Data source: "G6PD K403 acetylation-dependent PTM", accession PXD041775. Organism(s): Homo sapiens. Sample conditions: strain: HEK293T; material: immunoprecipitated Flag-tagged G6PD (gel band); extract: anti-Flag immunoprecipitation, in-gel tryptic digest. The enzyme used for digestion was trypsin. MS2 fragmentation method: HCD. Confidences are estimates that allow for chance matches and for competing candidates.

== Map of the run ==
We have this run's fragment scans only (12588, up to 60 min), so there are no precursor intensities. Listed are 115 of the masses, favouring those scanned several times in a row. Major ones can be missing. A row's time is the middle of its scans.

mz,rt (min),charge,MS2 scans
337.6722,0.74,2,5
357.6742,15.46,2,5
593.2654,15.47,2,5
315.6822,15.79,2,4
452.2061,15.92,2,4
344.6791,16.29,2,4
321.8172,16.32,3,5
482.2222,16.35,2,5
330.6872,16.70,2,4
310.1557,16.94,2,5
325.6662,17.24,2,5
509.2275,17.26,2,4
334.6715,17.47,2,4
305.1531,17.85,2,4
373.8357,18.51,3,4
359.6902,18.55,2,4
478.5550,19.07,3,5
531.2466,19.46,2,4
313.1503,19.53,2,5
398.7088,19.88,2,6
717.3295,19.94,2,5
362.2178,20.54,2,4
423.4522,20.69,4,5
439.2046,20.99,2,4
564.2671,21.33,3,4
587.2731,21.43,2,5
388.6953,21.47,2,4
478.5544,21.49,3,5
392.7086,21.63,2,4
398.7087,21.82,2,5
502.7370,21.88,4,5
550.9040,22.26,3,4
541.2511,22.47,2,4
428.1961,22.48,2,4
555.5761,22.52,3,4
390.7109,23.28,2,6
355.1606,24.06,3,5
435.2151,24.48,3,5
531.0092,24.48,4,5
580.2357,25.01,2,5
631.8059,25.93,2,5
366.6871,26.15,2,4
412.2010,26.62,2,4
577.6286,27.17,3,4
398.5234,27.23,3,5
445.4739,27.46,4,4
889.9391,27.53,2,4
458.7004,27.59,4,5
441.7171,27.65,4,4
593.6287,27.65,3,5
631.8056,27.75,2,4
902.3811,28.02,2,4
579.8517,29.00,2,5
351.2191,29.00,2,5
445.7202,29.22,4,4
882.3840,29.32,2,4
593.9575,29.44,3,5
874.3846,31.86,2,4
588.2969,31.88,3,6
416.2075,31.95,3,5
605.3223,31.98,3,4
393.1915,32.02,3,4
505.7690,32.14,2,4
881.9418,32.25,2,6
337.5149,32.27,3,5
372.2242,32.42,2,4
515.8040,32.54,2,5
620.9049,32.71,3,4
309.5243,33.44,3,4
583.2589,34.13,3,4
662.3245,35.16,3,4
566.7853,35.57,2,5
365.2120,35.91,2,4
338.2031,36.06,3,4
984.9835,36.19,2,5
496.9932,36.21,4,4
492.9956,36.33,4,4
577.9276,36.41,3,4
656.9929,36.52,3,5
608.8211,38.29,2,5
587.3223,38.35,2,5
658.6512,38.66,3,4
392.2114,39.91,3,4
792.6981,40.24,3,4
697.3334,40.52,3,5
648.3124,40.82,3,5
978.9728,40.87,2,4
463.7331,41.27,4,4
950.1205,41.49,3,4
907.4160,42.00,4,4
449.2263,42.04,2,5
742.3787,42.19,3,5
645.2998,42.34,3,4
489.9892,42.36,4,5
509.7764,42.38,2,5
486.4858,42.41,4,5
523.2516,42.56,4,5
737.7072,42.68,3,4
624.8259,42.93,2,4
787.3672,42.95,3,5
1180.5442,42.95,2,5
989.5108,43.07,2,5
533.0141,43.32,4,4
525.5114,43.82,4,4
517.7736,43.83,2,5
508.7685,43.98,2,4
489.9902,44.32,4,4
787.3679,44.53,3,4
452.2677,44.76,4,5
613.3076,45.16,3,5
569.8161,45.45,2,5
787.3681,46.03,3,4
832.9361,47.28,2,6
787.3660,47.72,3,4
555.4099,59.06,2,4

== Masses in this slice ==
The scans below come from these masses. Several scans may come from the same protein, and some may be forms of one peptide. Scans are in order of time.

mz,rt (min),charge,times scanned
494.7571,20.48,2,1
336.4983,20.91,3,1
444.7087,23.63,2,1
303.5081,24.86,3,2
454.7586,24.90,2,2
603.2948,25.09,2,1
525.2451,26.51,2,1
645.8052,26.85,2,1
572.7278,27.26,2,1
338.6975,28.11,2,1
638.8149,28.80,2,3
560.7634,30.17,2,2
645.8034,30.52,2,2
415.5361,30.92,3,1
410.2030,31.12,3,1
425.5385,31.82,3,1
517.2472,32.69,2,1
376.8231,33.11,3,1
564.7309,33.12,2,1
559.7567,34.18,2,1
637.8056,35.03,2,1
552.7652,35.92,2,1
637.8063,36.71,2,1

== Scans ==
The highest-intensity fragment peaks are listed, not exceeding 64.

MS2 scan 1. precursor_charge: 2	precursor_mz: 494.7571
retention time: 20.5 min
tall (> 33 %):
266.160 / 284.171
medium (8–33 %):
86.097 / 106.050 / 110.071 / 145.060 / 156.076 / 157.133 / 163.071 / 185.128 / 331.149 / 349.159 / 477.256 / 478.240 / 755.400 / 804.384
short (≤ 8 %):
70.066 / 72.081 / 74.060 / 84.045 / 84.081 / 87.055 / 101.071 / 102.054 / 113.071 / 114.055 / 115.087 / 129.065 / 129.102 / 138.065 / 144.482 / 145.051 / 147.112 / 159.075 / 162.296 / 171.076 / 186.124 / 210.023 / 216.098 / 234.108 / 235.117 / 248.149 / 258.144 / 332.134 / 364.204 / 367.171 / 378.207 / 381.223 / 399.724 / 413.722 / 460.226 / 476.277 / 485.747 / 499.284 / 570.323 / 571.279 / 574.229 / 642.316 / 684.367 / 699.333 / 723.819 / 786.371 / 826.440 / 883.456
Candidate: AIGKEAGGAAGS
Posterior probability: 99%
Source protein: Dermokine (DMKN, Q6E0U4)
What each peak is: {"E-H2O immonium": 84.045, "K-NH3 immonium": 84.081, "L/I immonium": 86.097, "E immonium": 102.054, "y1": 106.050, "y2-H2O": 145.060, "a2": 157.133, "y2": 163.071, "b2": 185.128, "y3-H2O": 216.098, "y3": 234.108, "b9++": 378.207, "b10++": 413.722, "precursor-H2O++": 485.747, "b5": 499.284, "b6": 570.323, "b8": 684.367, "b9": 755.400, "y10-H2O": 786.371, "y10": 804.384, "b10": 826.440, "b11": 883.456}

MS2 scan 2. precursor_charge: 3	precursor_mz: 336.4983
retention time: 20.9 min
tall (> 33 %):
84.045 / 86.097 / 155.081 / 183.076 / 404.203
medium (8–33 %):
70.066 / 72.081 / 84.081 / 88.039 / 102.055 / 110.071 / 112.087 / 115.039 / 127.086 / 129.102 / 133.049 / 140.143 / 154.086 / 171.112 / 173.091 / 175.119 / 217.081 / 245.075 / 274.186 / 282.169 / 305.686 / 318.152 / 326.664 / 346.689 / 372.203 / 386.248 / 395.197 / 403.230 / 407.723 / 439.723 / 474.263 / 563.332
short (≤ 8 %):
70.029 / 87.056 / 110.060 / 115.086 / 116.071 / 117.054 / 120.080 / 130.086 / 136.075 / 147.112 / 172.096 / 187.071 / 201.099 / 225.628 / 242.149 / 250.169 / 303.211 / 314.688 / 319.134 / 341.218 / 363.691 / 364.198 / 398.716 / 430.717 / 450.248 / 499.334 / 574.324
Candidate: EADELM[+15.9949]KR
Posterior probability: 99%
Source protein: Glucose-6-phosphate 1-dehydrogenase (G6PD, P11413)
What each peak is: {"E-H2O immonium": 84.045, "K-NH3 immonium": 84.081, "L/I immonium": 86.097, "D immonium": 88.039, "a1": 102.055, "R-NH3 immonium": 112.087, "a2": 173.091, "y1": 175.119, "b2-H2O": 183.076, "y3++": 225.628, "y4-CH4SO++": 250.169, "y4++": 282.169, "y2": 303.211, "y5++": 346.689, "y6-CH4SO++": 372.203, "y3-CH4SO": 386.248, "y6-H2O++": 395.197, "y6++": 404.203, "y7-CH4SO++": 407.723, "y7-H2O++": 430.717, "y7++": 439.723, "y3": 450.248, "y4-CH4SO": 499.334, "y4": 563.332}

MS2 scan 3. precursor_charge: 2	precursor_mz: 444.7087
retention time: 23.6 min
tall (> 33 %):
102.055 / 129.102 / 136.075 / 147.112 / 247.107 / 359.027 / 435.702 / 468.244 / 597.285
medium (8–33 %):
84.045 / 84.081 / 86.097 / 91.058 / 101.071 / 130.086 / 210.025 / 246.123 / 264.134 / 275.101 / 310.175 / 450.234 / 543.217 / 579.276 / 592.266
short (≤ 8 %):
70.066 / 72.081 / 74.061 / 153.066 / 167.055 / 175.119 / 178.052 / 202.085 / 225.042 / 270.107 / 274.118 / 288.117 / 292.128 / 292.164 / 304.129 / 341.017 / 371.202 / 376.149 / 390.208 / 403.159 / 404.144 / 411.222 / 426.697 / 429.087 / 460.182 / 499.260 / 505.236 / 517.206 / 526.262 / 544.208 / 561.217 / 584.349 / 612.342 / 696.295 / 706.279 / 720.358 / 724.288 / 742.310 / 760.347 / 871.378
Candidate: QYEGTYK
Posterior probability: 99%
Source protein: Glucose-6-phosphate 1-dehydrogenase (G6PD, P11413)
What each peak is: {"T immonium": 74.061, "E-H2O immonium": 84.045, "K-NH3 immonium": 84.081, "a1": 101.071, "E immonium": 102.055, "y1-H2O": 129.102, "y1-NH3": 130.086, "Y immonium": 136.075, "y1": 147.112, "a2": 264.134, "int. EGT-H2O": 270.107, "b2-H2O": 274.118, "b2-NH3": 275.101, "int. EGT": 288.117, "b2": 292.128, "y2-H2O": 292.164, "y2": 310.175, "b3-H2O": 403.159, "b3-NH3": 404.144, "y3": 411.222, "precursor-H2O++": 435.702, "y4-H2O": 450.234, "b4-H2O": 460.182, "y4": 468.244, "y5-H2O": 579.276, "y5": 597.285, "b6-H2O": 724.288, "y6": 760.347}

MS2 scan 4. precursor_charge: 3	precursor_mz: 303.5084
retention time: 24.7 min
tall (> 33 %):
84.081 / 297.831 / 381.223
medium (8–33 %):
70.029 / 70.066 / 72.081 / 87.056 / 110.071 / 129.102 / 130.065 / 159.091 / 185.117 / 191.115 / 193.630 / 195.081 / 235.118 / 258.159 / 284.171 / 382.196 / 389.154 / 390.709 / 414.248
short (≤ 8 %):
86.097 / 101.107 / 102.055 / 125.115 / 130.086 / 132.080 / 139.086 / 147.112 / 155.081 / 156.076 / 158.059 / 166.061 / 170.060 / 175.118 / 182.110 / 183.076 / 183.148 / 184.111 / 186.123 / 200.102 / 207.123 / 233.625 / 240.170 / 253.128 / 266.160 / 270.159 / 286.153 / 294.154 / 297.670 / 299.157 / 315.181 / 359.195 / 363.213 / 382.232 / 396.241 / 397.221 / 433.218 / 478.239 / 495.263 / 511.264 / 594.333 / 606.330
Candidate: KWVNPHK
Posterior probability: 99%
Source protein: Glucose-6-phosphate 1-dehydrogenase (G6PD, P11413)
What each peak is: {"P immonium": 70.066, "V immonium": 72.081, "K-NH3 immonium": 84.081, "N immonium": 87.056, "a1": 101.107, "H immonium": 110.071, "y1-H2O": 129.102, "y1-NH3": 130.086, "y1": 147.112, "W immonium": 159.091, "y3++": 191.115, "int. PH-CO": 207.123, "int. PH": 235.118, "int. WV-CO": 258.159, "y2-H2O": 266.160, "y2": 284.171, "int. WV": 286.153, "y5++": 297.670, "precursor-NH3+++": 297.831, "b2": 315.181, "y3-H2O": 363.213, "y3": 381.223, "y6-NH3++": 382.196, "y6++": 390.709, "b3-H2O": 396.241, "b3-NH3": 397.221, "b3": 414.248, "y4-NH3": 478.239, "y4": 495.263, "b4-NH3": 511.264, "y5": 594.333}

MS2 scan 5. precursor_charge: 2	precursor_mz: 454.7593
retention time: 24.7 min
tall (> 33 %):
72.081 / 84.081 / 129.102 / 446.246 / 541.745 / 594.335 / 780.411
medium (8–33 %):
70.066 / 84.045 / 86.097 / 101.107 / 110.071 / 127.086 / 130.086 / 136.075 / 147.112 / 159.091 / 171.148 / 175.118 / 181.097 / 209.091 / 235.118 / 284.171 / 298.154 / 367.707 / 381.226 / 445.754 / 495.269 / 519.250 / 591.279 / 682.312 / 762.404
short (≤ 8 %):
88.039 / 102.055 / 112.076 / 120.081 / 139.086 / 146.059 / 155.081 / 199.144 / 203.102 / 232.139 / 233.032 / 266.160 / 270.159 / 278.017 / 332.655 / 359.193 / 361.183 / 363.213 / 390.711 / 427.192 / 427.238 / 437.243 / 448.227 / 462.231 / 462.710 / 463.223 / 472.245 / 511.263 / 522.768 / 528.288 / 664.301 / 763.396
Same neutral mass as scan 4, in a different charge state and at about the same time. Shared peaks include that scan's y1, y2, y3, y4, y5 and y6++.
Candidate: KWVNPHK
Posterior probability: 99%
Source protein: Glucose-6-phosphate 1-dehydrogenase (G6PD, P11413)
What each peak is: {"P immonium": 70.066, "V immonium": 72.081, "K-NH3 immonium": 84.081, "a1": 101.107, "H immonium": 110.071, "y1-H2O": 129.102, "y1-NH3": 130.086, "y1": 147.112, "W immonium": 159.091, "int. PH": 235.118, "y2-H2O": 266.160, "y2": 284.171, "b2-NH3": 298.154, "y3-H2O": 363.213, "y3": 381.226, "y6++": 390.711, "precursor-H2O++": 445.754, "precursor-NH3++": 446.246, "int. VNPH": 448.227, "y4": 495.269, "b4-NH3": 511.263, "b4": 528.288, "y5": 594.335, "b6": 762.404, "y6-NH3": 763.396, "y6": 780.411}

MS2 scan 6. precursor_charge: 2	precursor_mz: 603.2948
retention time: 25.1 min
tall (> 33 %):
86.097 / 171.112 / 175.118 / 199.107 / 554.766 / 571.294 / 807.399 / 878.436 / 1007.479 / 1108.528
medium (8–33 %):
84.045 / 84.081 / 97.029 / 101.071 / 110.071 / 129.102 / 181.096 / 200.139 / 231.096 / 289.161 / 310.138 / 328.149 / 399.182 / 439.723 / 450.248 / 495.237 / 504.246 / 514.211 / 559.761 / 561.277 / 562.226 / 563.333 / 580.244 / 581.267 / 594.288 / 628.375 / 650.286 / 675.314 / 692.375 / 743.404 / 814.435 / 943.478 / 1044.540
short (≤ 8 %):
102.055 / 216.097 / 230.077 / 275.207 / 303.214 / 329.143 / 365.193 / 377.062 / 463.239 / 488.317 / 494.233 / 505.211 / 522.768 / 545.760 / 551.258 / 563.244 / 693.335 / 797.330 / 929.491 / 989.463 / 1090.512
Relative to scan 2, the neutral mass is about 198.10 Da heavier. The peaks in common include that scan's y1, y2, y3, y4 and y7++.
Candidate: PTEADELM[+15.9949]KR
Posterior probability: 99%
Source protein: Glucose-6-phosphate 1-dehydrogenase (G6PD, P11413)
What each peak is: {"E-H2O immonium": 84.045, "K-NH3 immonium": 84.081, "L/I immonium": 86.097, "E immonium": 102.055, "a2": 171.112, "y1": 175.118, "b2-H2O": 181.096, "b2": 199.107, "int. TE": 231.096, "y2": 303.214, "b3-H2O": 310.138, "b3": 328.149, "b4": 399.182, "y7++": 439.723, "y3": 450.248, "y8-H2O++": 495.237, "y8++": 504.246, "b5": 514.211, "y9-CH4SO++": 522.768, "y9-H2O++": 545.760, "y9++": 554.766, "y4": 563.333, "precursor-CH4SO++": 571.294, "precursor-H2O++": 594.288, "y5-CH4SO": 628.375, "y5": 692.375, "y6-CH4SO": 743.404, "y6": 807.399, "y7-CH4SO": 814.435, "y7": 878.436, "y8-CH4SO": 943.478, "y8-H2O": 989.463, "y8": 1007.479, "y9-H2O": 1090.512, "y9": 1108.528}

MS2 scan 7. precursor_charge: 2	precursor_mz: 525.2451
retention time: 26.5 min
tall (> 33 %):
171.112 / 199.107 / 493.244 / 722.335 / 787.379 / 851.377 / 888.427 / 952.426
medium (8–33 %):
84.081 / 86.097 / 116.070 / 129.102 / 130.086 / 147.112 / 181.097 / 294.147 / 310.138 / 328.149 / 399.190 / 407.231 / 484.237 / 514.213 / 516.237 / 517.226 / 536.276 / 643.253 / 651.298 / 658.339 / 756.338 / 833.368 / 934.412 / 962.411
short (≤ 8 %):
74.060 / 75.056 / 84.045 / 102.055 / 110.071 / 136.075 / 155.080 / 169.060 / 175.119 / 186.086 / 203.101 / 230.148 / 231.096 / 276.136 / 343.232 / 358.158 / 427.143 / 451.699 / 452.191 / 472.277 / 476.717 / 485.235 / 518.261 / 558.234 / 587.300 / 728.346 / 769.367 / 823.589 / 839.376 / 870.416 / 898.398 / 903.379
Against scan 6, the neutral mass is about 156.10 Da lighter. The peaks in common include that scan's b2, b3, b4 and b5. Moved by the same mass: scan 6's y2 to 147.112 (y1 here), y3 to 294.147 (y2 here), y4 to 407.231 (y3 here), y5 to 536.276 (y4 here), y6 to 651.298 (y5 here).
Candidate: PTEADELM[+15.9949]K
Posterior probability: 99%
Source protein: Glucose-6-phosphate 1-dehydrogenase (G6PD, P11413)
What each peak is: {"T immonium": 74.060, "E-H2O immonium": 84.045, "K-NH3 immonium": 84.081, "L/I immonium": 86.097, "E immonium": 102.055, "y1-H2O": 129.102, "y1-NH3": 130.086, "y1": 147.112, "a2": 171.112, "b2-H2O": 181.097, "b2": 199.107, "int. TE-CO": 203.101, "y2-CH4SO": 230.148, "int. TE": 231.096, "y2-H2O": 276.136, "y2": 294.147, "b3-H2O": 310.138, "b3": 328.149, "y3-CH4SO": 343.232, "int. DEL": 358.158, "b4": 399.190, "y3": 407.231, "y4-CH4SO": 472.277, "y8++": 476.717, "precursor-CH4SO++": 493.244, "b5": 514.213, "precursor-H2O++": 516.237, "y4-H2O": 518.261, "y4": 536.276, "y5-CH4SO": 587.300, "b6": 643.253, "y5": 651.298, "y6-CH4SO": 658.339, "y6": 722.335, "a7": 728.346, "b7": 756.338, "y7-CH4SO": 787.379, "y7-H2O": 833.368, "b8-CH4SO": 839.376, "y7": 851.377, "y8-CH4SO": 888.427, "b8": 903.379, "y8-H2O": 934.412, "y8": 952.426}

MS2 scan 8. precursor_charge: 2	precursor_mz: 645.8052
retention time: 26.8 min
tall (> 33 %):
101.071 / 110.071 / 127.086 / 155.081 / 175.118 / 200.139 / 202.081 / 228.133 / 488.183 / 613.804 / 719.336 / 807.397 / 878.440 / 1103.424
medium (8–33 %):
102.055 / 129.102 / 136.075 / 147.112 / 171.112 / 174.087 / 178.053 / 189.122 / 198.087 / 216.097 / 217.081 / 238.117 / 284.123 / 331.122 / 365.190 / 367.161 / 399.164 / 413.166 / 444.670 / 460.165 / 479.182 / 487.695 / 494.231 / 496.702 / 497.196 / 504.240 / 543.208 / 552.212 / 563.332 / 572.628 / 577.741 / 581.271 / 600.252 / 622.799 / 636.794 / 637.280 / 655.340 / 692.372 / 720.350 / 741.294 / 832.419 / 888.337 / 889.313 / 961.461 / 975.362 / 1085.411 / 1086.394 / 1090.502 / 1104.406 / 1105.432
Compared with scan 6, the neutral mass is about 85.02 Da heavier. Recurring here: scan 6's y1, y4, y5, y6, y7 and y8++. Shifted by that mass: scan 6's b2 to 284.123 (b3 here), b3 to 413.166 (b4 here).
Candidate: GPT[+27.9949]EADELM[+15.9949]KR
Posterior probability: 80%
Alternative assignments: [+27.9949]-GPTEADELM[+15.9949]KR (10%)
The peaks do not settle the modification site.
Source protein: Glucose-6-phosphate 1-dehydrogenase (G6PD, P11413)
What each peak is (top candidate): {"E immonium": 102.055, "a2": 127.086, "b2": 155.081, "y1": 175.118, "b3": 284.123, "b4": 413.166, "y8++": 504.240, "y4": 563.332, "precursor-CH4SO++": 613.804, "precursor-H2O++": 636.794, "precursor-NH3++": 637.280, "y5": 692.372, "y6": 807.397, "y7": 878.440}

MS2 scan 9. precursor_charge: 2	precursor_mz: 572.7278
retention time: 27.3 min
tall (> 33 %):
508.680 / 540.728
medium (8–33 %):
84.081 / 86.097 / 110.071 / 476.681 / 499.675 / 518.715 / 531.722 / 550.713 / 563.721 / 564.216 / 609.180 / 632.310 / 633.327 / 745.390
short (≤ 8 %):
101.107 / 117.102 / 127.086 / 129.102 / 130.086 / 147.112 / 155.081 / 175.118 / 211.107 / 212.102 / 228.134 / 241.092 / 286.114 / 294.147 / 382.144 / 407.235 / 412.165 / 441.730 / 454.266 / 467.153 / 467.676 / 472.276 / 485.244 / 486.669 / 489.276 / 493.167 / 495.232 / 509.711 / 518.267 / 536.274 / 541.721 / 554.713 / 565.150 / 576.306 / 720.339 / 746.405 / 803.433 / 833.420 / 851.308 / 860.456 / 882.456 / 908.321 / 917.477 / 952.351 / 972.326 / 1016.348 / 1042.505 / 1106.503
Relative to scan 7, this peptide measures about 94.97 Da heavier. Shared peaks include scan 7's y1, y2, y3 and y4. Shifted by that mass: that scan's b5 to 609.180 (b6 here), b7 to 851.308 (b8 here).
Candidate: GPTEADELM[+15.9949]K, carrying a calcium ion in place of two protons (+37.947 Da) at an undetermined site
Posterior probability: 55%
Source protein: Glucose-6-phosphate 1-dehydrogenase (G6PD, P11413), if the peptide is right
What each peak is: {"K-NH3 immonium": 84.081, "L/I immonium": 86.097, "K immonium": 101.107, "a2": 127.086, "y1-H2O": 129.102, "y1-NH3": 130.086, "y1": 147.112, "b2": 155.081, "a3": 228.134, "y2": 294.147, "y3": 407.235, "y4-CH4SO": 472.276, "y4-H2O": 518.267, "y4": 536.274, "precursor-CH4SO++": 540.728, "precursor-H2O++": 563.721, "precursor-NH3++": 564.216, "b6": 609.180, "b8": 851.308}

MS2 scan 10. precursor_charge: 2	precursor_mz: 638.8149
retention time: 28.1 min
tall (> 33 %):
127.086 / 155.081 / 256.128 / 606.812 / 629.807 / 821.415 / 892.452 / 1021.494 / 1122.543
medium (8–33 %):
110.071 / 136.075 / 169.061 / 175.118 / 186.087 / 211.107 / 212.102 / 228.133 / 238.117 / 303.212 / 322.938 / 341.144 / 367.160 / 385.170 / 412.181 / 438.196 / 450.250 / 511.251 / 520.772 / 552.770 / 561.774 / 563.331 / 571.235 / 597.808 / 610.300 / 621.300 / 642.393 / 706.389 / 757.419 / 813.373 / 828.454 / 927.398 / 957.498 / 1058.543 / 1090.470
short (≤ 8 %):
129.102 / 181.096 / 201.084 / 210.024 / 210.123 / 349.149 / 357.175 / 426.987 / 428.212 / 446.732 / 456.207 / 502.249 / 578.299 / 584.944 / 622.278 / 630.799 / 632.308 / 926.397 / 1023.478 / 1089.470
Against scan 6, this peptide measures about 71.04 Da heavier. Recurring here: that scan's y1, y2, y3 and y4.
Candidate: GPTEADE[+14.0157]LM[+15.9949]KR
Posterior probability: 90%
Source protein: Glucose-6-phosphate 1-dehydrogenase (G6PD, P11413)
What each peak is: {"a2": 127.086, "b2": 155.081, "y1": 175.118, "int. EA": 201.084, "a3": 228.133, "b3-H2O": 238.117, "b3": 256.128, "y2": 303.212, "a4": 357.175, "b4-H2O": 367.160, "b4": 385.170, "a5": 428.212, "b5-H2O": 438.196, "y7++": 446.732, "y3": 450.250, "b5": 456.207, "y8-H2O++": 502.249, "y8++": 511.251, "y9-H2O++": 552.770, "y9++": 561.774, "y4": 563.331, "b6": 571.235, "y10-CH4SO++": 578.299, "precursor-CH4SO++": 606.812, "y10++": 610.300, "precursor-H2O++": 629.807, "y5-CH4SO": 642.393, "y5": 706.389, "y6-CH4SO": 757.419, "y6": 821.415, "y7-CH4SO": 828.454, "y7": 892.452, "y8-CH4SO": 957.498, "y8": 1021.494, "y9-CH4SO": 1058.543, "y9": 1122.543}

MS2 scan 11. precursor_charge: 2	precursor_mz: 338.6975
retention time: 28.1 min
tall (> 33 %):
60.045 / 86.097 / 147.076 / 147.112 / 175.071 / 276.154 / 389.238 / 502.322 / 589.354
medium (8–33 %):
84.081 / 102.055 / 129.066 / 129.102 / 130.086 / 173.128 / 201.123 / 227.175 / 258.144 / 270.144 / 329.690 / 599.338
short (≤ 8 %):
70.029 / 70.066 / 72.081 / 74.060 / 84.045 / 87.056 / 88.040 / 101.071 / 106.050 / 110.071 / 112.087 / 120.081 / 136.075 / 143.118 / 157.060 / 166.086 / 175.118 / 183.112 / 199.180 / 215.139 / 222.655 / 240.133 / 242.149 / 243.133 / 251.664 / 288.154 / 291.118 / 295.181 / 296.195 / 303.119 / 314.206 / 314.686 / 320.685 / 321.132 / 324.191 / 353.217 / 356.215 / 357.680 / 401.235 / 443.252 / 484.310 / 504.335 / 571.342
Candidate: SISISVA
Posterior probability: 70%
Source protein: Keratin, type II cytoskeletal 1 (KRT1, P04264) (or a close relative), a common contaminant, if the peptide is right
What each peak is: {"a1": 60.045, "V immonium": 72.081, "L/I immonium": 86.097, "a2": 173.128, "b2-H2O": 183.112, "b2": 201.123, "y3-H2O": 258.144, "b3-H2O": 270.144, "y3": 276.154, "b3": 288.154, "int. ISI-H2O": 296.195, "int. ISI": 314.206, "precursor-H2O++": 329.690, "y4": 389.238, "b4": 401.235, "y6-H2O": 571.342, "y6": 589.354}

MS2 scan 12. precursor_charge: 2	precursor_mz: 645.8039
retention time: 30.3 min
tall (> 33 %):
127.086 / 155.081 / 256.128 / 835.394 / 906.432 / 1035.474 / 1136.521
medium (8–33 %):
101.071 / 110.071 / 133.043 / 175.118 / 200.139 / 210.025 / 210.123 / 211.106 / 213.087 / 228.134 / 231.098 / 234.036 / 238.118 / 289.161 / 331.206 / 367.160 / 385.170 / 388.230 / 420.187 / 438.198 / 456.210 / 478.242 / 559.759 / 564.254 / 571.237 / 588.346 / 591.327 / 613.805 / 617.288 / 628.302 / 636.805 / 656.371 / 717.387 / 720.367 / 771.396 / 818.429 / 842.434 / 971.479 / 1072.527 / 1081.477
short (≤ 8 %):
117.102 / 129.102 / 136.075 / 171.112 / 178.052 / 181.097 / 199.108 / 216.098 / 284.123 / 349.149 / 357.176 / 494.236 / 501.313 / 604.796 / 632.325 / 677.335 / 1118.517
Compared with scan 10, this peptide measures about 13.98 Da heavier. Recurring here: scan 10's b2, b3, b4, b5, b6 and y1. Moved by the same mass: scan 10's y5 to 720.367, y6 to 835.394, y7 to 906.432, y8 to 1035.474, y9 to 1136.521.
Candidate: GPTEADELM[+15.9949]K[+27.9949]R
Posterior probability: 90%
Source protein: Glucose-6-phosphate 1-dehydrogenase (G6PD, P11413)
What each peak is: {"a2": 127.086, "b2": 155.081, "int. PT-CO": 171.112, "y1": 175.118, "int. PT-H2O": 181.097, "int. PT": 199.108, "int. TE-H2O": 213.087, "a3": 228.134, "int. TE": 231.098, "b3-H2O": 238.118, "b3": 256.128, "y2": 331.206, "a4": 357.176, "b4-H2O": 367.160, "b4": 385.170, "b5-H2O": 438.198, "b5": 456.210, "y3": 478.242, "y9-H2O++": 559.759, "b6": 571.237, "y4": 591.327, "precursor-CH4SO++": 613.805, "y10++": 617.288, "y5-CH4SO": 656.371, "y5": 720.367, "y6-CH4SO": 771.396, "y6": 835.394, "y7-CH4SO": 842.434, "y7": 906.432, "y8-CH4SO": 971.479, "y8": 1035.474, "y9-CH4SO": 1072.527, "y9-H2O": 1118.517, "y9": 1136.521}

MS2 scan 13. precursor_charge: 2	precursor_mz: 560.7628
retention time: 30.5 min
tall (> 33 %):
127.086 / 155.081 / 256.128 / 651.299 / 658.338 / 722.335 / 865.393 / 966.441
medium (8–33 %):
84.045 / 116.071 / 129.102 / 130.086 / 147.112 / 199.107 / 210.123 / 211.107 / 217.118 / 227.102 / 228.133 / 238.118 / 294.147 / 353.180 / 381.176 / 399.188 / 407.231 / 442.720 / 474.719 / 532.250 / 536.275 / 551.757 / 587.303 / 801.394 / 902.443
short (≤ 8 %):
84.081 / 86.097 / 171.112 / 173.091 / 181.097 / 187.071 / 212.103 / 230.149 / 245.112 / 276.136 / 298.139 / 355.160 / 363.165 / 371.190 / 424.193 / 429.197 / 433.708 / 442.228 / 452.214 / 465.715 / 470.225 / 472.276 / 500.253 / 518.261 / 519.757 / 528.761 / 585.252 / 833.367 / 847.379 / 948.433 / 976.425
Compared with scan 10, the neutral mass is about 156.10 Da lighter. Shared peaks include that scan's b2 and b3. Moved by the same mass: that scan's y2 to 147.112 (y1 here), y3 to 294.147 (y2 here), y4 to 407.231 (y3 here), y8 to 865.393 (y7 here), y9 to 966.441 (y8 here).
Candidate: GPTE[+14.0157]ADELM[+15.9949]K
Posterior probability: 90%
Source protein: Glucose-6-phosphate 1-dehydrogenase (G6PD, P11413)
What each peak is: {"E-H2O immonium": 84.045, "K-NH3 immonium": 84.081, "L/I immonium": 86.097, "a2": 127.086, "y1-H2O": 129.102, "y1-NH3": 130.086, "y1": 147.112, "b2": 155.081, "int. PT-CO": 171.112, "int. PT-H2O": 181.097, "int. AD": 187.071, "int. PT": 199.107, "int. TE[+14.0157]-CO": 217.118, "int. TE[+14.0157]-H2O": 227.102, "a3": 228.133, "y2-CH4SO": 230.149, "b3-H2O": 238.118, "int. TE[+14.0157]": 245.112, "b3": 256.128, "y2-H2O": 276.136, "y2": 294.147, "a4": 371.190, "b4-H2O": 381.176, "b4": 399.188, "y3": 407.231, "y7-H2O++": 424.193, "int. ADEL": 429.197, "a5": 442.228, "b5-H2O": 452.214, "b5": 470.225, "y4-CH4SO": 472.276, "y8-H2O++": 474.719, "y9-CH4SO++": 500.253, "y4-H2O": 518.261, "precursor-CH4SO++": 528.761, "y9++": 532.250, "y4": 536.275, "precursor-H2O++": 551.757, "b6": 585.252, "y5-CH4SO": 587.303, "y5": 651.299, "y6-CH4SO": 658.338, "y6": 722.335, "y7-CH4SO": 801.394, "y7-H2O": 847.379, "y7": 865.393, "y8-CH4SO": 902.443, "y8-H2O": 948.433, "y8": 966.441}

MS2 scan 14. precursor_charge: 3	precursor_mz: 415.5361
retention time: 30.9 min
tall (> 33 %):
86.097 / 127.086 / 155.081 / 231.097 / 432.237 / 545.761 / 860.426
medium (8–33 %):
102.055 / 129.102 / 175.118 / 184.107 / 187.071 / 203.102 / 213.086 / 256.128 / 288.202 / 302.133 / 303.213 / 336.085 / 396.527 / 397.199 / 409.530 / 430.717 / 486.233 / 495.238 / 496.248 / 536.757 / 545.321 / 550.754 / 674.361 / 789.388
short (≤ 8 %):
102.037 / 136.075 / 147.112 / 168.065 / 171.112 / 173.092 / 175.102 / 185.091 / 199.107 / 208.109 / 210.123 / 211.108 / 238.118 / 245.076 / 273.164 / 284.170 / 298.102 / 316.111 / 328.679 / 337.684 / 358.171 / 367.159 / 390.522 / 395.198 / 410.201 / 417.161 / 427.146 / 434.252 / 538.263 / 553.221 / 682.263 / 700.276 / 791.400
Candidate: no peptide assigned

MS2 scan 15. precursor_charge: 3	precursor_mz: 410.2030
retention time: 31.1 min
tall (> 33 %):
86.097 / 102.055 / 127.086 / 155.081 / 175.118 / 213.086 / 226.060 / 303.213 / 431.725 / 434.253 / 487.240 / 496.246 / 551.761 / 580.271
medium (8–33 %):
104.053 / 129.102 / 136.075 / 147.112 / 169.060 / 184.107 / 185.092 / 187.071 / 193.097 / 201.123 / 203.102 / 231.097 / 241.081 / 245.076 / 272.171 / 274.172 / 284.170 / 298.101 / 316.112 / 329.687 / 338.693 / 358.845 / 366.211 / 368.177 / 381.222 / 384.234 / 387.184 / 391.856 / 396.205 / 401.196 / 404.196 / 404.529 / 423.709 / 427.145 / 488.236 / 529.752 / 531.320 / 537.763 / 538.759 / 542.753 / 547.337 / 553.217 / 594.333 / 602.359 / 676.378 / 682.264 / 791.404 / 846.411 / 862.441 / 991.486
Against scan 10, the neutral mass is about 48.03 Da lighter. Recurring here: scan 10's b2, y1 and y2. Moved by the same mass, divided by the ion's charge: that scan's y9++ to 537.763.
Candidate: GPT[-18.0106]EADELMKR
Posterior probability: 80%
Alternative assignments: GPTE[-18.0106]ADELMKR (10%)
The peaks do not settle the modification site.
Source protein: Glucose-6-phosphate 1-dehydrogenase (G6PD, P11413)
What each peak is (top candidate): {"L/I immonium": 86.097, "E immonium": 102.055, "M immonium": 104.053, "a2": 127.086, "b2": 155.081, "y1": 175.118, "int. T[-18.0106]E-CO": 185.092, "int. AD": 187.071, "int. T[-18.0106]E": 213.086, "int. DE": 245.076, "y4++": 274.172, "int. EAD-H2O": 298.101, "y2": 303.213, "int. EAD": 316.112, "y5-H2O++": 329.687, "y5++": 338.693, "y9+++": 358.845, "y6++": 396.205, "precursor-H2O+++": 404.196, "precursor-NH3+++": 404.529, "y7++": 431.725, "y3": 434.253, "y8-H2O++": 487.240, "y8++": 496.246, "y9++": 537.763, "y4": 547.337, "y5": 676.378, "b7": 682.264, "y6": 791.404, "y7": 862.441, "y8": 991.486}

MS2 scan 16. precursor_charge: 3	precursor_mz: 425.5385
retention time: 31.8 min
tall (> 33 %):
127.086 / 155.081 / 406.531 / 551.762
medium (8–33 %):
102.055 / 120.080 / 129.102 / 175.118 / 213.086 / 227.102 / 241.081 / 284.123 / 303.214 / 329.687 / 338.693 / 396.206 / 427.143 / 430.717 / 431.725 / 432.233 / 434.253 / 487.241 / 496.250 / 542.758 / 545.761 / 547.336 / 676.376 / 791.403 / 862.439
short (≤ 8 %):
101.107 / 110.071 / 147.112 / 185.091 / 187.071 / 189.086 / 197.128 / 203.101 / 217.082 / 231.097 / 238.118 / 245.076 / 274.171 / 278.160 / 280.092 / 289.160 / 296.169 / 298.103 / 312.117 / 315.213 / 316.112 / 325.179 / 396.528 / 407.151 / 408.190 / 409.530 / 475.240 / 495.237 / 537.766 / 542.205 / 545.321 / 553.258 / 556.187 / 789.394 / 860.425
Compared with scan 10, the neutral mass is about 2.02 Da lighter. Shared peaks include that scan's b2, y1 and y2.
Candidate: GPT[+27.9949]EADELMKR
Posterior probability: 65%
Alternative assignments: [+27.9949]-GPTEADELMKR (25%)
The peaks do not settle the modification site.
Source protein: Glucose-6-phosphate 1-dehydrogenase (G6PD, P11413)
What each peak is (top candidate): {"K immonium": 101.107, "E immonium": 102.055, "a2": 127.086, "b2": 155.081, "y1": 175.118, "int. AD": 187.071, "int. DE-CO": 217.082, "int. PT[+27.9949]": 227.102, "int. DE": 245.076, "y4++": 274.171, "b3": 284.123, "int. EAD-H2O": 298.103, "y2": 303.214, "int. EAD": 316.112, "y5-H2O++": 329.687, "y5++": 338.693, "y6++": 396.206, "y10+++": 406.531, "y7++": 431.725, "y3": 434.253, "y8-H2O++": 487.241, "y8++": 496.250, "int. PT[+27.9949]EAD": 542.205, "y4": 547.336, "y9-H2O++": 551.762, "y5": 676.376, "y6": 791.403, "y7": 862.439}

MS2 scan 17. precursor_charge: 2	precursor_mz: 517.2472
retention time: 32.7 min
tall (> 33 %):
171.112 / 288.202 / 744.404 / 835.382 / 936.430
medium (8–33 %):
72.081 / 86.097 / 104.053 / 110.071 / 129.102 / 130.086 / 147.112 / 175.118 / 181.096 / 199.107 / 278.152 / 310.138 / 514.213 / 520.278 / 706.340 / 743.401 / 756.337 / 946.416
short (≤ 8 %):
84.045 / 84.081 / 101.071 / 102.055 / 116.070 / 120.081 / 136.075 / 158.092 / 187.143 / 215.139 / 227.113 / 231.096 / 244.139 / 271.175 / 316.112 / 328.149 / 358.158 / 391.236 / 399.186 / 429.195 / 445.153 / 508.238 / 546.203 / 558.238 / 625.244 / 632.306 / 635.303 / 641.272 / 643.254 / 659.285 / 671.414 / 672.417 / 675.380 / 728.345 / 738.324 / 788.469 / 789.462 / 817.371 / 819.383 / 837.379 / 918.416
Relative to scan 7, the neutral mass is about 16.00 Da lighter. Shared peaks include that scan's b2, b3, b4, b5, b6, b7 and y1. Shifted by that mass: that scan's y2 to 278.152, y3 to 391.236, y4 to 520.278, y5 to 635.303, y6 to 706.340.
Candidate: PTEADELMK
Posterior probability: 99%
Source protein: Glucose-6-phosphate 1-dehydrogenase (G6PD, P11413)
What each peak is: {"E-H2O immonium": 84.045, "K-NH3 immonium": 84.081, "L/I immonium": 86.097, "E immonium": 102.055, "M immonium": 104.053, "y1-H2O": 129.102, "y1-NH3": 130.086, "y1": 147.112, "a2": 171.112, "b2-H2O": 181.096, "b2": 199.107, "int. TE": 231.096, "y2": 278.152, "b3-H2O": 310.138, "int. EAD": 316.112, "b3": 328.149, "int. DEL": 358.158, "y3": 391.236, "b4": 399.186, "int. ADEL": 429.195, "int. EADE": 445.153, "precursor-H2O++": 508.238, "b5": 514.213, "y4": 520.278, "b6-H2O": 625.244, "y5": 635.303, "b6": 643.254, "y6": 706.340, "a7": 728.345, "b7-H2O": 738.324, "b7": 756.337, "y7-H2O": 817.371, "y7": 835.382, "y8-H2O": 918.416, "y8": 936.430}

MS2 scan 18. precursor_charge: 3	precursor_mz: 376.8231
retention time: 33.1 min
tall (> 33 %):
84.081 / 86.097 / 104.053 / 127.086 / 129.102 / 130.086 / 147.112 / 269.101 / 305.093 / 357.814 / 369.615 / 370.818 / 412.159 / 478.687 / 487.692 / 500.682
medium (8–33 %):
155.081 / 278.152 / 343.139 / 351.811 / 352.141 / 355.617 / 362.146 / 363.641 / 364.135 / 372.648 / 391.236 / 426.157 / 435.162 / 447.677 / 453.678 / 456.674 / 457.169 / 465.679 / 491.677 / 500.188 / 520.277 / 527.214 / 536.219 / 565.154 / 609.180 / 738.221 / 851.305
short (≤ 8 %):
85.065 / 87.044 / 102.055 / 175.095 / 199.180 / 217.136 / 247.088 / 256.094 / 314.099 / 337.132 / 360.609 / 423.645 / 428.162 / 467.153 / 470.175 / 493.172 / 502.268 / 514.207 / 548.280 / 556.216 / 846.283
Against scan 17, the neutral mass is about 94.97 Da heavier. Shared peaks include that scan's y1, y2, y3 and y4. Moved by the same mass: that scan's b5 to 609.180 (b6 here), b6 to 738.221 (b7 here), b7 to 851.305 (b8 here).
Candidate: GPTEADELMK plus a calcium ion in place of two protons (+37.947 Da), site not determined
Posterior probability: 90%
Source protein: Glucose-6-phosphate 1-dehydrogenase (G6PD, P11413)
What each peak is: {"K-NH3 immonium": 84.081, "L/I immonium": 86.097, "E immonium": 102.055, "M immonium": 104.053, "a2": 127.086, "y1-H2O": 129.102, "y1-NH3": 130.086, "y1": 147.112, "b2": 155.081, "y2": 278.152, "y5++": 337.132, "y9+++": 357.814, "y6-H2O++": 363.641, "y6-NH3++": 364.135, "precursor-H2O+++": 370.818, "y6++": 372.648, "y3": 391.236, "y7-H2O++": 428.162, "y8-H2O++": 478.687, "y8++": 487.692, "y4-H2O": 502.268, "y4": 520.277, "y9-H2O++": 527.214, "y9++": 536.219, "b6": 609.180, "b7": 738.221, "b8": 851.305}

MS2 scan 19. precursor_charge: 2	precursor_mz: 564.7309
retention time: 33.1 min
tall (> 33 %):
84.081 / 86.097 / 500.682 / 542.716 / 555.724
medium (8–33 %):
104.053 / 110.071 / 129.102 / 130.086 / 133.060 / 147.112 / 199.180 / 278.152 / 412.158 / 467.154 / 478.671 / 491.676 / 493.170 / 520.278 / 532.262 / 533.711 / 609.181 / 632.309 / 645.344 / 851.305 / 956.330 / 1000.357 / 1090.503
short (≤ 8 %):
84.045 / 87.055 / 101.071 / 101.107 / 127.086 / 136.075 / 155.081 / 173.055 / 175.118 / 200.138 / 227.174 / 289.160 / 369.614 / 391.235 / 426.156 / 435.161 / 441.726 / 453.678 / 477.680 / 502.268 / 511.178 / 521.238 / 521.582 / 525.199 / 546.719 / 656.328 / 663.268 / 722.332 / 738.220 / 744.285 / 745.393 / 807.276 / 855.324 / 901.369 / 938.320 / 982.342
Same neutral mass as scan 18, at another charge and at about the same time. The peaks in common include scan 18's b2, b6, b7, b8, y1, y2, y3 and y4.
Candidate: GPTEADELMK, carrying a calcium ion in place of two protons (+37.947 Da) at an undetermined site
Posterior probability: 90%
Source protein: Glucose-6-phosphate 1-dehydrogenase (G6PD, P11413)
What each peak is: {"E-H2O immonium": 84.045, "K-NH3 immonium": 84.081, "L/I immonium": 86.097, "K immonium": 101.107, "M immonium": 104.053, "a2": 127.086, "y1-H2O": 129.102, "y1-NH3": 130.086, "y1": 147.112, "b2": 155.081, "y2": 278.152, "y3": 391.235, "y4-H2O": 502.268, "y4": 520.278, "precursor-H2O++": 555.724, "b6": 609.181, "b7": 738.220, "y6": 744.285, "b8": 851.305, "y7-H2O": 855.324, "b9": 982.342}

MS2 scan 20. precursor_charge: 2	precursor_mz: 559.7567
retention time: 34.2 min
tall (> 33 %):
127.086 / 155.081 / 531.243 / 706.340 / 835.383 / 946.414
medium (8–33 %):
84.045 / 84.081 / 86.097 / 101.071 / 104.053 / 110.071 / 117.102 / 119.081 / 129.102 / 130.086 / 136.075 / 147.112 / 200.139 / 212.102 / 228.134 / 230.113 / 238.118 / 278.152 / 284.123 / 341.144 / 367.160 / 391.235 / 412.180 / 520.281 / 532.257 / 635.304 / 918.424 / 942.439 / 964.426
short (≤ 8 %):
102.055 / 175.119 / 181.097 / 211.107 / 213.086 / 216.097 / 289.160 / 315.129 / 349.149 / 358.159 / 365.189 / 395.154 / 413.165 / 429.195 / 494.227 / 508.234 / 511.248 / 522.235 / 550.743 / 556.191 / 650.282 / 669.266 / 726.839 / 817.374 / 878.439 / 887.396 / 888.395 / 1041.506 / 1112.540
Against scan 19, the neutral mass is about 9.95 Da lighter. Recurring here: scan 19's b2, y1, y2, y3 and y4.
Candidate: GPT[+27.9949]EADELMK
Posterior probability: 90%
Source protein: Glucose-6-phosphate 1-dehydrogenase (G6PD, P11413)
What each peak is: {"E-H2O immonium": 84.045, "K-NH3 immonium": 84.081, "L/I immonium": 86.097, "E immonium": 102.055, "M immonium": 104.053, "a2": 127.086, "y1-H2O": 129.102, "y1-NH3": 130.086, "y1": 147.112, "b2": 155.081, "y2": 278.152, "b3": 284.123, "int. DEL": 358.159, "y3": 391.235, "b4-H2O": 395.154, "b4": 413.165, "int. ADEL": 429.195, "y4": 520.281, "y9-H2O++": 522.235, "y9++": 531.243, "precursor-H2O++": 550.743, "y5": 635.304, "y6": 706.340, "y7-H2O": 817.374, "y7": 835.383, "y8-H2O": 946.414, "y8": 964.426}

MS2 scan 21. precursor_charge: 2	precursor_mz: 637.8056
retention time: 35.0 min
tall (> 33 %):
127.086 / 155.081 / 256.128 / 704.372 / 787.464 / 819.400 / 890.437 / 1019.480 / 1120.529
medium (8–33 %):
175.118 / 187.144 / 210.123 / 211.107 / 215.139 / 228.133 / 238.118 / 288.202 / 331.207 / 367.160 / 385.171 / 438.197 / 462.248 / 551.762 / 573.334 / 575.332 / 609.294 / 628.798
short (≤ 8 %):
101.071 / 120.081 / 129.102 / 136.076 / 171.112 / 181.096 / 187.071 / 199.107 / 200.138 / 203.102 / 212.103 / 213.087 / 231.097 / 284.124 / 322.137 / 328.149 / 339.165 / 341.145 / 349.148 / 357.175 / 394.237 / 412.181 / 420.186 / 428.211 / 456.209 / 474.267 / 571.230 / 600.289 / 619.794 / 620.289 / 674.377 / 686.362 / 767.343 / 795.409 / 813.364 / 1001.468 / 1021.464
Compared with scan 12, this peptide measures about 16.00 Da lighter. Shared peaks include that scan's b2, b3, b4, b5, b6, y1 and y2. Shifted by that mass: that scan's y3 to 462.248, y4 to 575.332, y5 to 704.372, y6 to 819.400, y7 to 890.437.
Candidate: GPTEADELMK[+27.9949]R
Posterior probability: 90%
Source protein: Glucose-6-phosphate 1-dehydrogenase (G6PD, P11413)
What each peak is: {"a2": 127.086, "b2": 155.081, "int. PT-CO": 171.112, "y1": 175.118, "int. PT-H2O": 181.096, "int. AD": 187.071, "int. PT": 199.107, "int. TE-CO": 203.102, "int. TE-H2O": 213.087, "a3": 228.133, "int. TE": 231.097, "b3-H2O": 238.118, "b3": 256.128, "int. PTE": 328.149, "y2": 331.207, "a4": 357.175, "b4-H2O": 367.160, "b4": 385.171, "a5": 428.211, "b5-H2O": 438.197, "b5": 456.209, "y3": 462.248, "y9-H2O++": 551.762, "b6": 571.230, "y4": 575.332, "y10-H2O++": 600.289, "y10++": 609.294, "precursor-H2O++": 628.798, "y5-H2O": 686.362, "y5": 704.372, "b8": 813.364, "y6": 819.400, "y7": 890.437, "y8-H2O": 1001.468, "y8": 1019.480, "y9": 1120.529}

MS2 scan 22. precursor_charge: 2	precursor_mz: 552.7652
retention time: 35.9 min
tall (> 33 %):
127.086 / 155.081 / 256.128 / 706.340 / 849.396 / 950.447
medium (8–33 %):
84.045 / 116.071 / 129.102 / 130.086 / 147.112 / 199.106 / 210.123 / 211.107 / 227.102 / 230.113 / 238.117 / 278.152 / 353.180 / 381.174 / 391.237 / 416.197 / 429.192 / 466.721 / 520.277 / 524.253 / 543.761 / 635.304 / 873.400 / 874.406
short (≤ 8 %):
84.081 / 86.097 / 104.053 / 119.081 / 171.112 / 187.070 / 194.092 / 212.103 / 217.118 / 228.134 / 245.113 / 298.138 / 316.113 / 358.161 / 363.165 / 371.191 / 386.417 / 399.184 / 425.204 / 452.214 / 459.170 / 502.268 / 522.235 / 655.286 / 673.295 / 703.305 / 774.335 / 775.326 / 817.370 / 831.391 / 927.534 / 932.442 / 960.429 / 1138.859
Compared with scan 13, this peptide measures about 16.00 Da lighter. Recurring here: that scan's b2, b3, b4 and y1. Moved by the same mass: scan 13's y2 to 278.152, y3 to 391.237, y4 to 520.277, y5 to 635.304, y6 to 706.340.
Candidate: GPTE[+14.0157]ADELMK
Posterior probability: 90%
Source protein: Glucose-6-phosphate 1-dehydrogenase (G6PD, P11413)
What each peak is: {"E-H2O immonium": 84.045, "K-NH3 immonium": 84.081, "L/I immonium": 86.097, "M immonium": 104.053, "a2": 127.086, "y1-H2O": 129.102, "y1-NH3": 130.086, "y1": 147.112, "b2": 155.081, "int. PT-CO": 171.112, "int. AD": 187.070, "int. PT": 199.106, "int. TE[+14.0157]-CO": 217.118, "int. TE[+14.0157]-H2O": 227.102, "a3": 228.134, "b3-H2O": 238.117, "int. TE[+14.0157]": 245.113, "b3": 256.128, "y2": 278.152, "int. ADE": 316.113, "int. DEL": 358.161, "a4": 371.191, "b4-H2O": 381.174, "y3": 391.237, "b4": 399.184, "y7-H2O++": 416.197, "y7++": 425.204, "b5-H2O": 452.214, "int. E[+14.0157]ADE": 459.170, "y8-H2O++": 466.721, "y4-H2O": 502.268, "y4": 520.277, "y9++": 524.253, "precursor-H2O++": 543.761, "y5": 635.304, "y6": 706.340, "y7-H2O": 831.391, "y7": 849.396, "y8-H2O": 932.442, "y8": 950.447}

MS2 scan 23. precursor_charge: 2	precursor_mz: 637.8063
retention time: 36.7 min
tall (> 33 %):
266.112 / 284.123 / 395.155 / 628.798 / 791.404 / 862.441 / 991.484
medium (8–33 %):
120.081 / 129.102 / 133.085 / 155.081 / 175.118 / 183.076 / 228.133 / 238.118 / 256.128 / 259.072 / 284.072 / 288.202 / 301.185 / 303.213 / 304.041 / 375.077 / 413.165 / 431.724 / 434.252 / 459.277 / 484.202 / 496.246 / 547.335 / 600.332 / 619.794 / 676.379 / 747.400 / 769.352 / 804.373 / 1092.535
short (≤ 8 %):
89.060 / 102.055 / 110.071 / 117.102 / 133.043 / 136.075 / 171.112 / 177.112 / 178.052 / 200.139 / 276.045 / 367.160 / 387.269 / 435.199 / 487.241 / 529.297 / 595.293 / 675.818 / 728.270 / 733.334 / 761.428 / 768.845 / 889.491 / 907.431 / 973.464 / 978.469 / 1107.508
Against scan 20, the neutral mass is about 156.10 Da heavier. Shared peaks include that scan's b3 and b4. Shifted by that mass: that scan's y1 to 303.213 (y2 here), y2 to 434.252 (y3 here), y3 to 547.335 (y4 here), y4 to 676.379 (y5 here), y5 to 791.404 (y6 here).
Candidate: [+27.9949]-GPTEADELMKR
Posterior probability: 90%
Source protein: Glucose-6-phosphate 1-dehydrogenase (G6PD, P11413)
What each peak is: {"E immonium": 102.055, "a2": 155.081, "y1": 175.118, "b2": 183.076, "a3": 256.128, "b3-H2O": 266.112, "b3": 284.123, "y2": 303.213, "b4-H2O": 395.155, "b4": 413.165, "y7++": 431.724, "y3": 434.252, "b5": 484.202, "y8-H2O++": 487.241, "y8++": 496.246, "y4": 547.335, "y10++": 595.293, "precursor-H2O++": 628.798, "y5": 676.379, "b7": 728.270, "y6": 791.404, "y7": 862.441, "y8": 991.484, "y9": 1092.535}

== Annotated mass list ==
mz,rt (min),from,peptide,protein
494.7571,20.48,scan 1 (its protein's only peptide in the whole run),AIGKEAGGAAGS,DMKN (rests on one peptide)
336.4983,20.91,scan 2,EADELM[+15.9949]KR,G6PD
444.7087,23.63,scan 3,QYEGTYK,G6PD
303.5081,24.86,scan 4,KWVNPHK,G6PD
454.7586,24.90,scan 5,KWVNPHK,G6PD
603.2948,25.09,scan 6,PTEADELM[+15.9949]KR,G6PD
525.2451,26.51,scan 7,PTEADELM[+15.9949]K,G6PD
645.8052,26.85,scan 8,GPT[+27.9949]EADELM[+15.9949]KR (site uncertain),G6PD
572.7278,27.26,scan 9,"GPTEADELM[+15.9949]K, carrying a calcium ion in place of two protons (+37.947 Da) at an undetermined site (uncertain)","G6PD, if the peptide is right"
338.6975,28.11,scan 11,SISISVA (uncertain),"KRT1 (or a close relative), a contaminant, if the peptide is right"
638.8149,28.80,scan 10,GPTEADE[+14.0157]LM[+15.9949]KR,G6PD
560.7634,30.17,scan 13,GPTE[+14.0157]ADELM[+15.9949]K,G6PD
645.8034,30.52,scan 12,GPTEADELM[+15.9949]K[+27.9949]R,G6PD
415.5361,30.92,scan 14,no label,-
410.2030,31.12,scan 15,GPT[-18.0106]EADELMKR (site uncertain),G6PD
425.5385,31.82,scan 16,GPT[+27.9949]EADELMKR (site uncertain),G6PD
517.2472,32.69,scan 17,PTEADELMK,G6PD
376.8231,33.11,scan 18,GPTEADELMK + a calcium ion in place of two protons (+37.947 Da) (site open),G6PD
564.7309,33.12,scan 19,GPTEADELMK + a calcium ion in place of two protons (+37.947 Da) (site open),G6PD
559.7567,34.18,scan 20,GPT[+27.9949]EADELMK,G6PD
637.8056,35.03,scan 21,GPTEADELMK[+27.9949]R,G6PD
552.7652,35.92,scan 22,GPTE[+14.0157]ADELMK,G6PD
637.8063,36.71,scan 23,[+27.9949]-GPTEADELMKR,G6PD

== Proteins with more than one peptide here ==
- Scans 2, 3, 4, 5, 6, 7, 8, 10, 12, 13, 15, 16, 17, 18, 19, 20, 21, 22 and 23: 7 peptides of Glucose-6-phosphate 1-dehydrogenase (G6PD, P11413). These scans cover residues 488-498 and 502-514 of its 515 residues. Scan 9 may belong here too.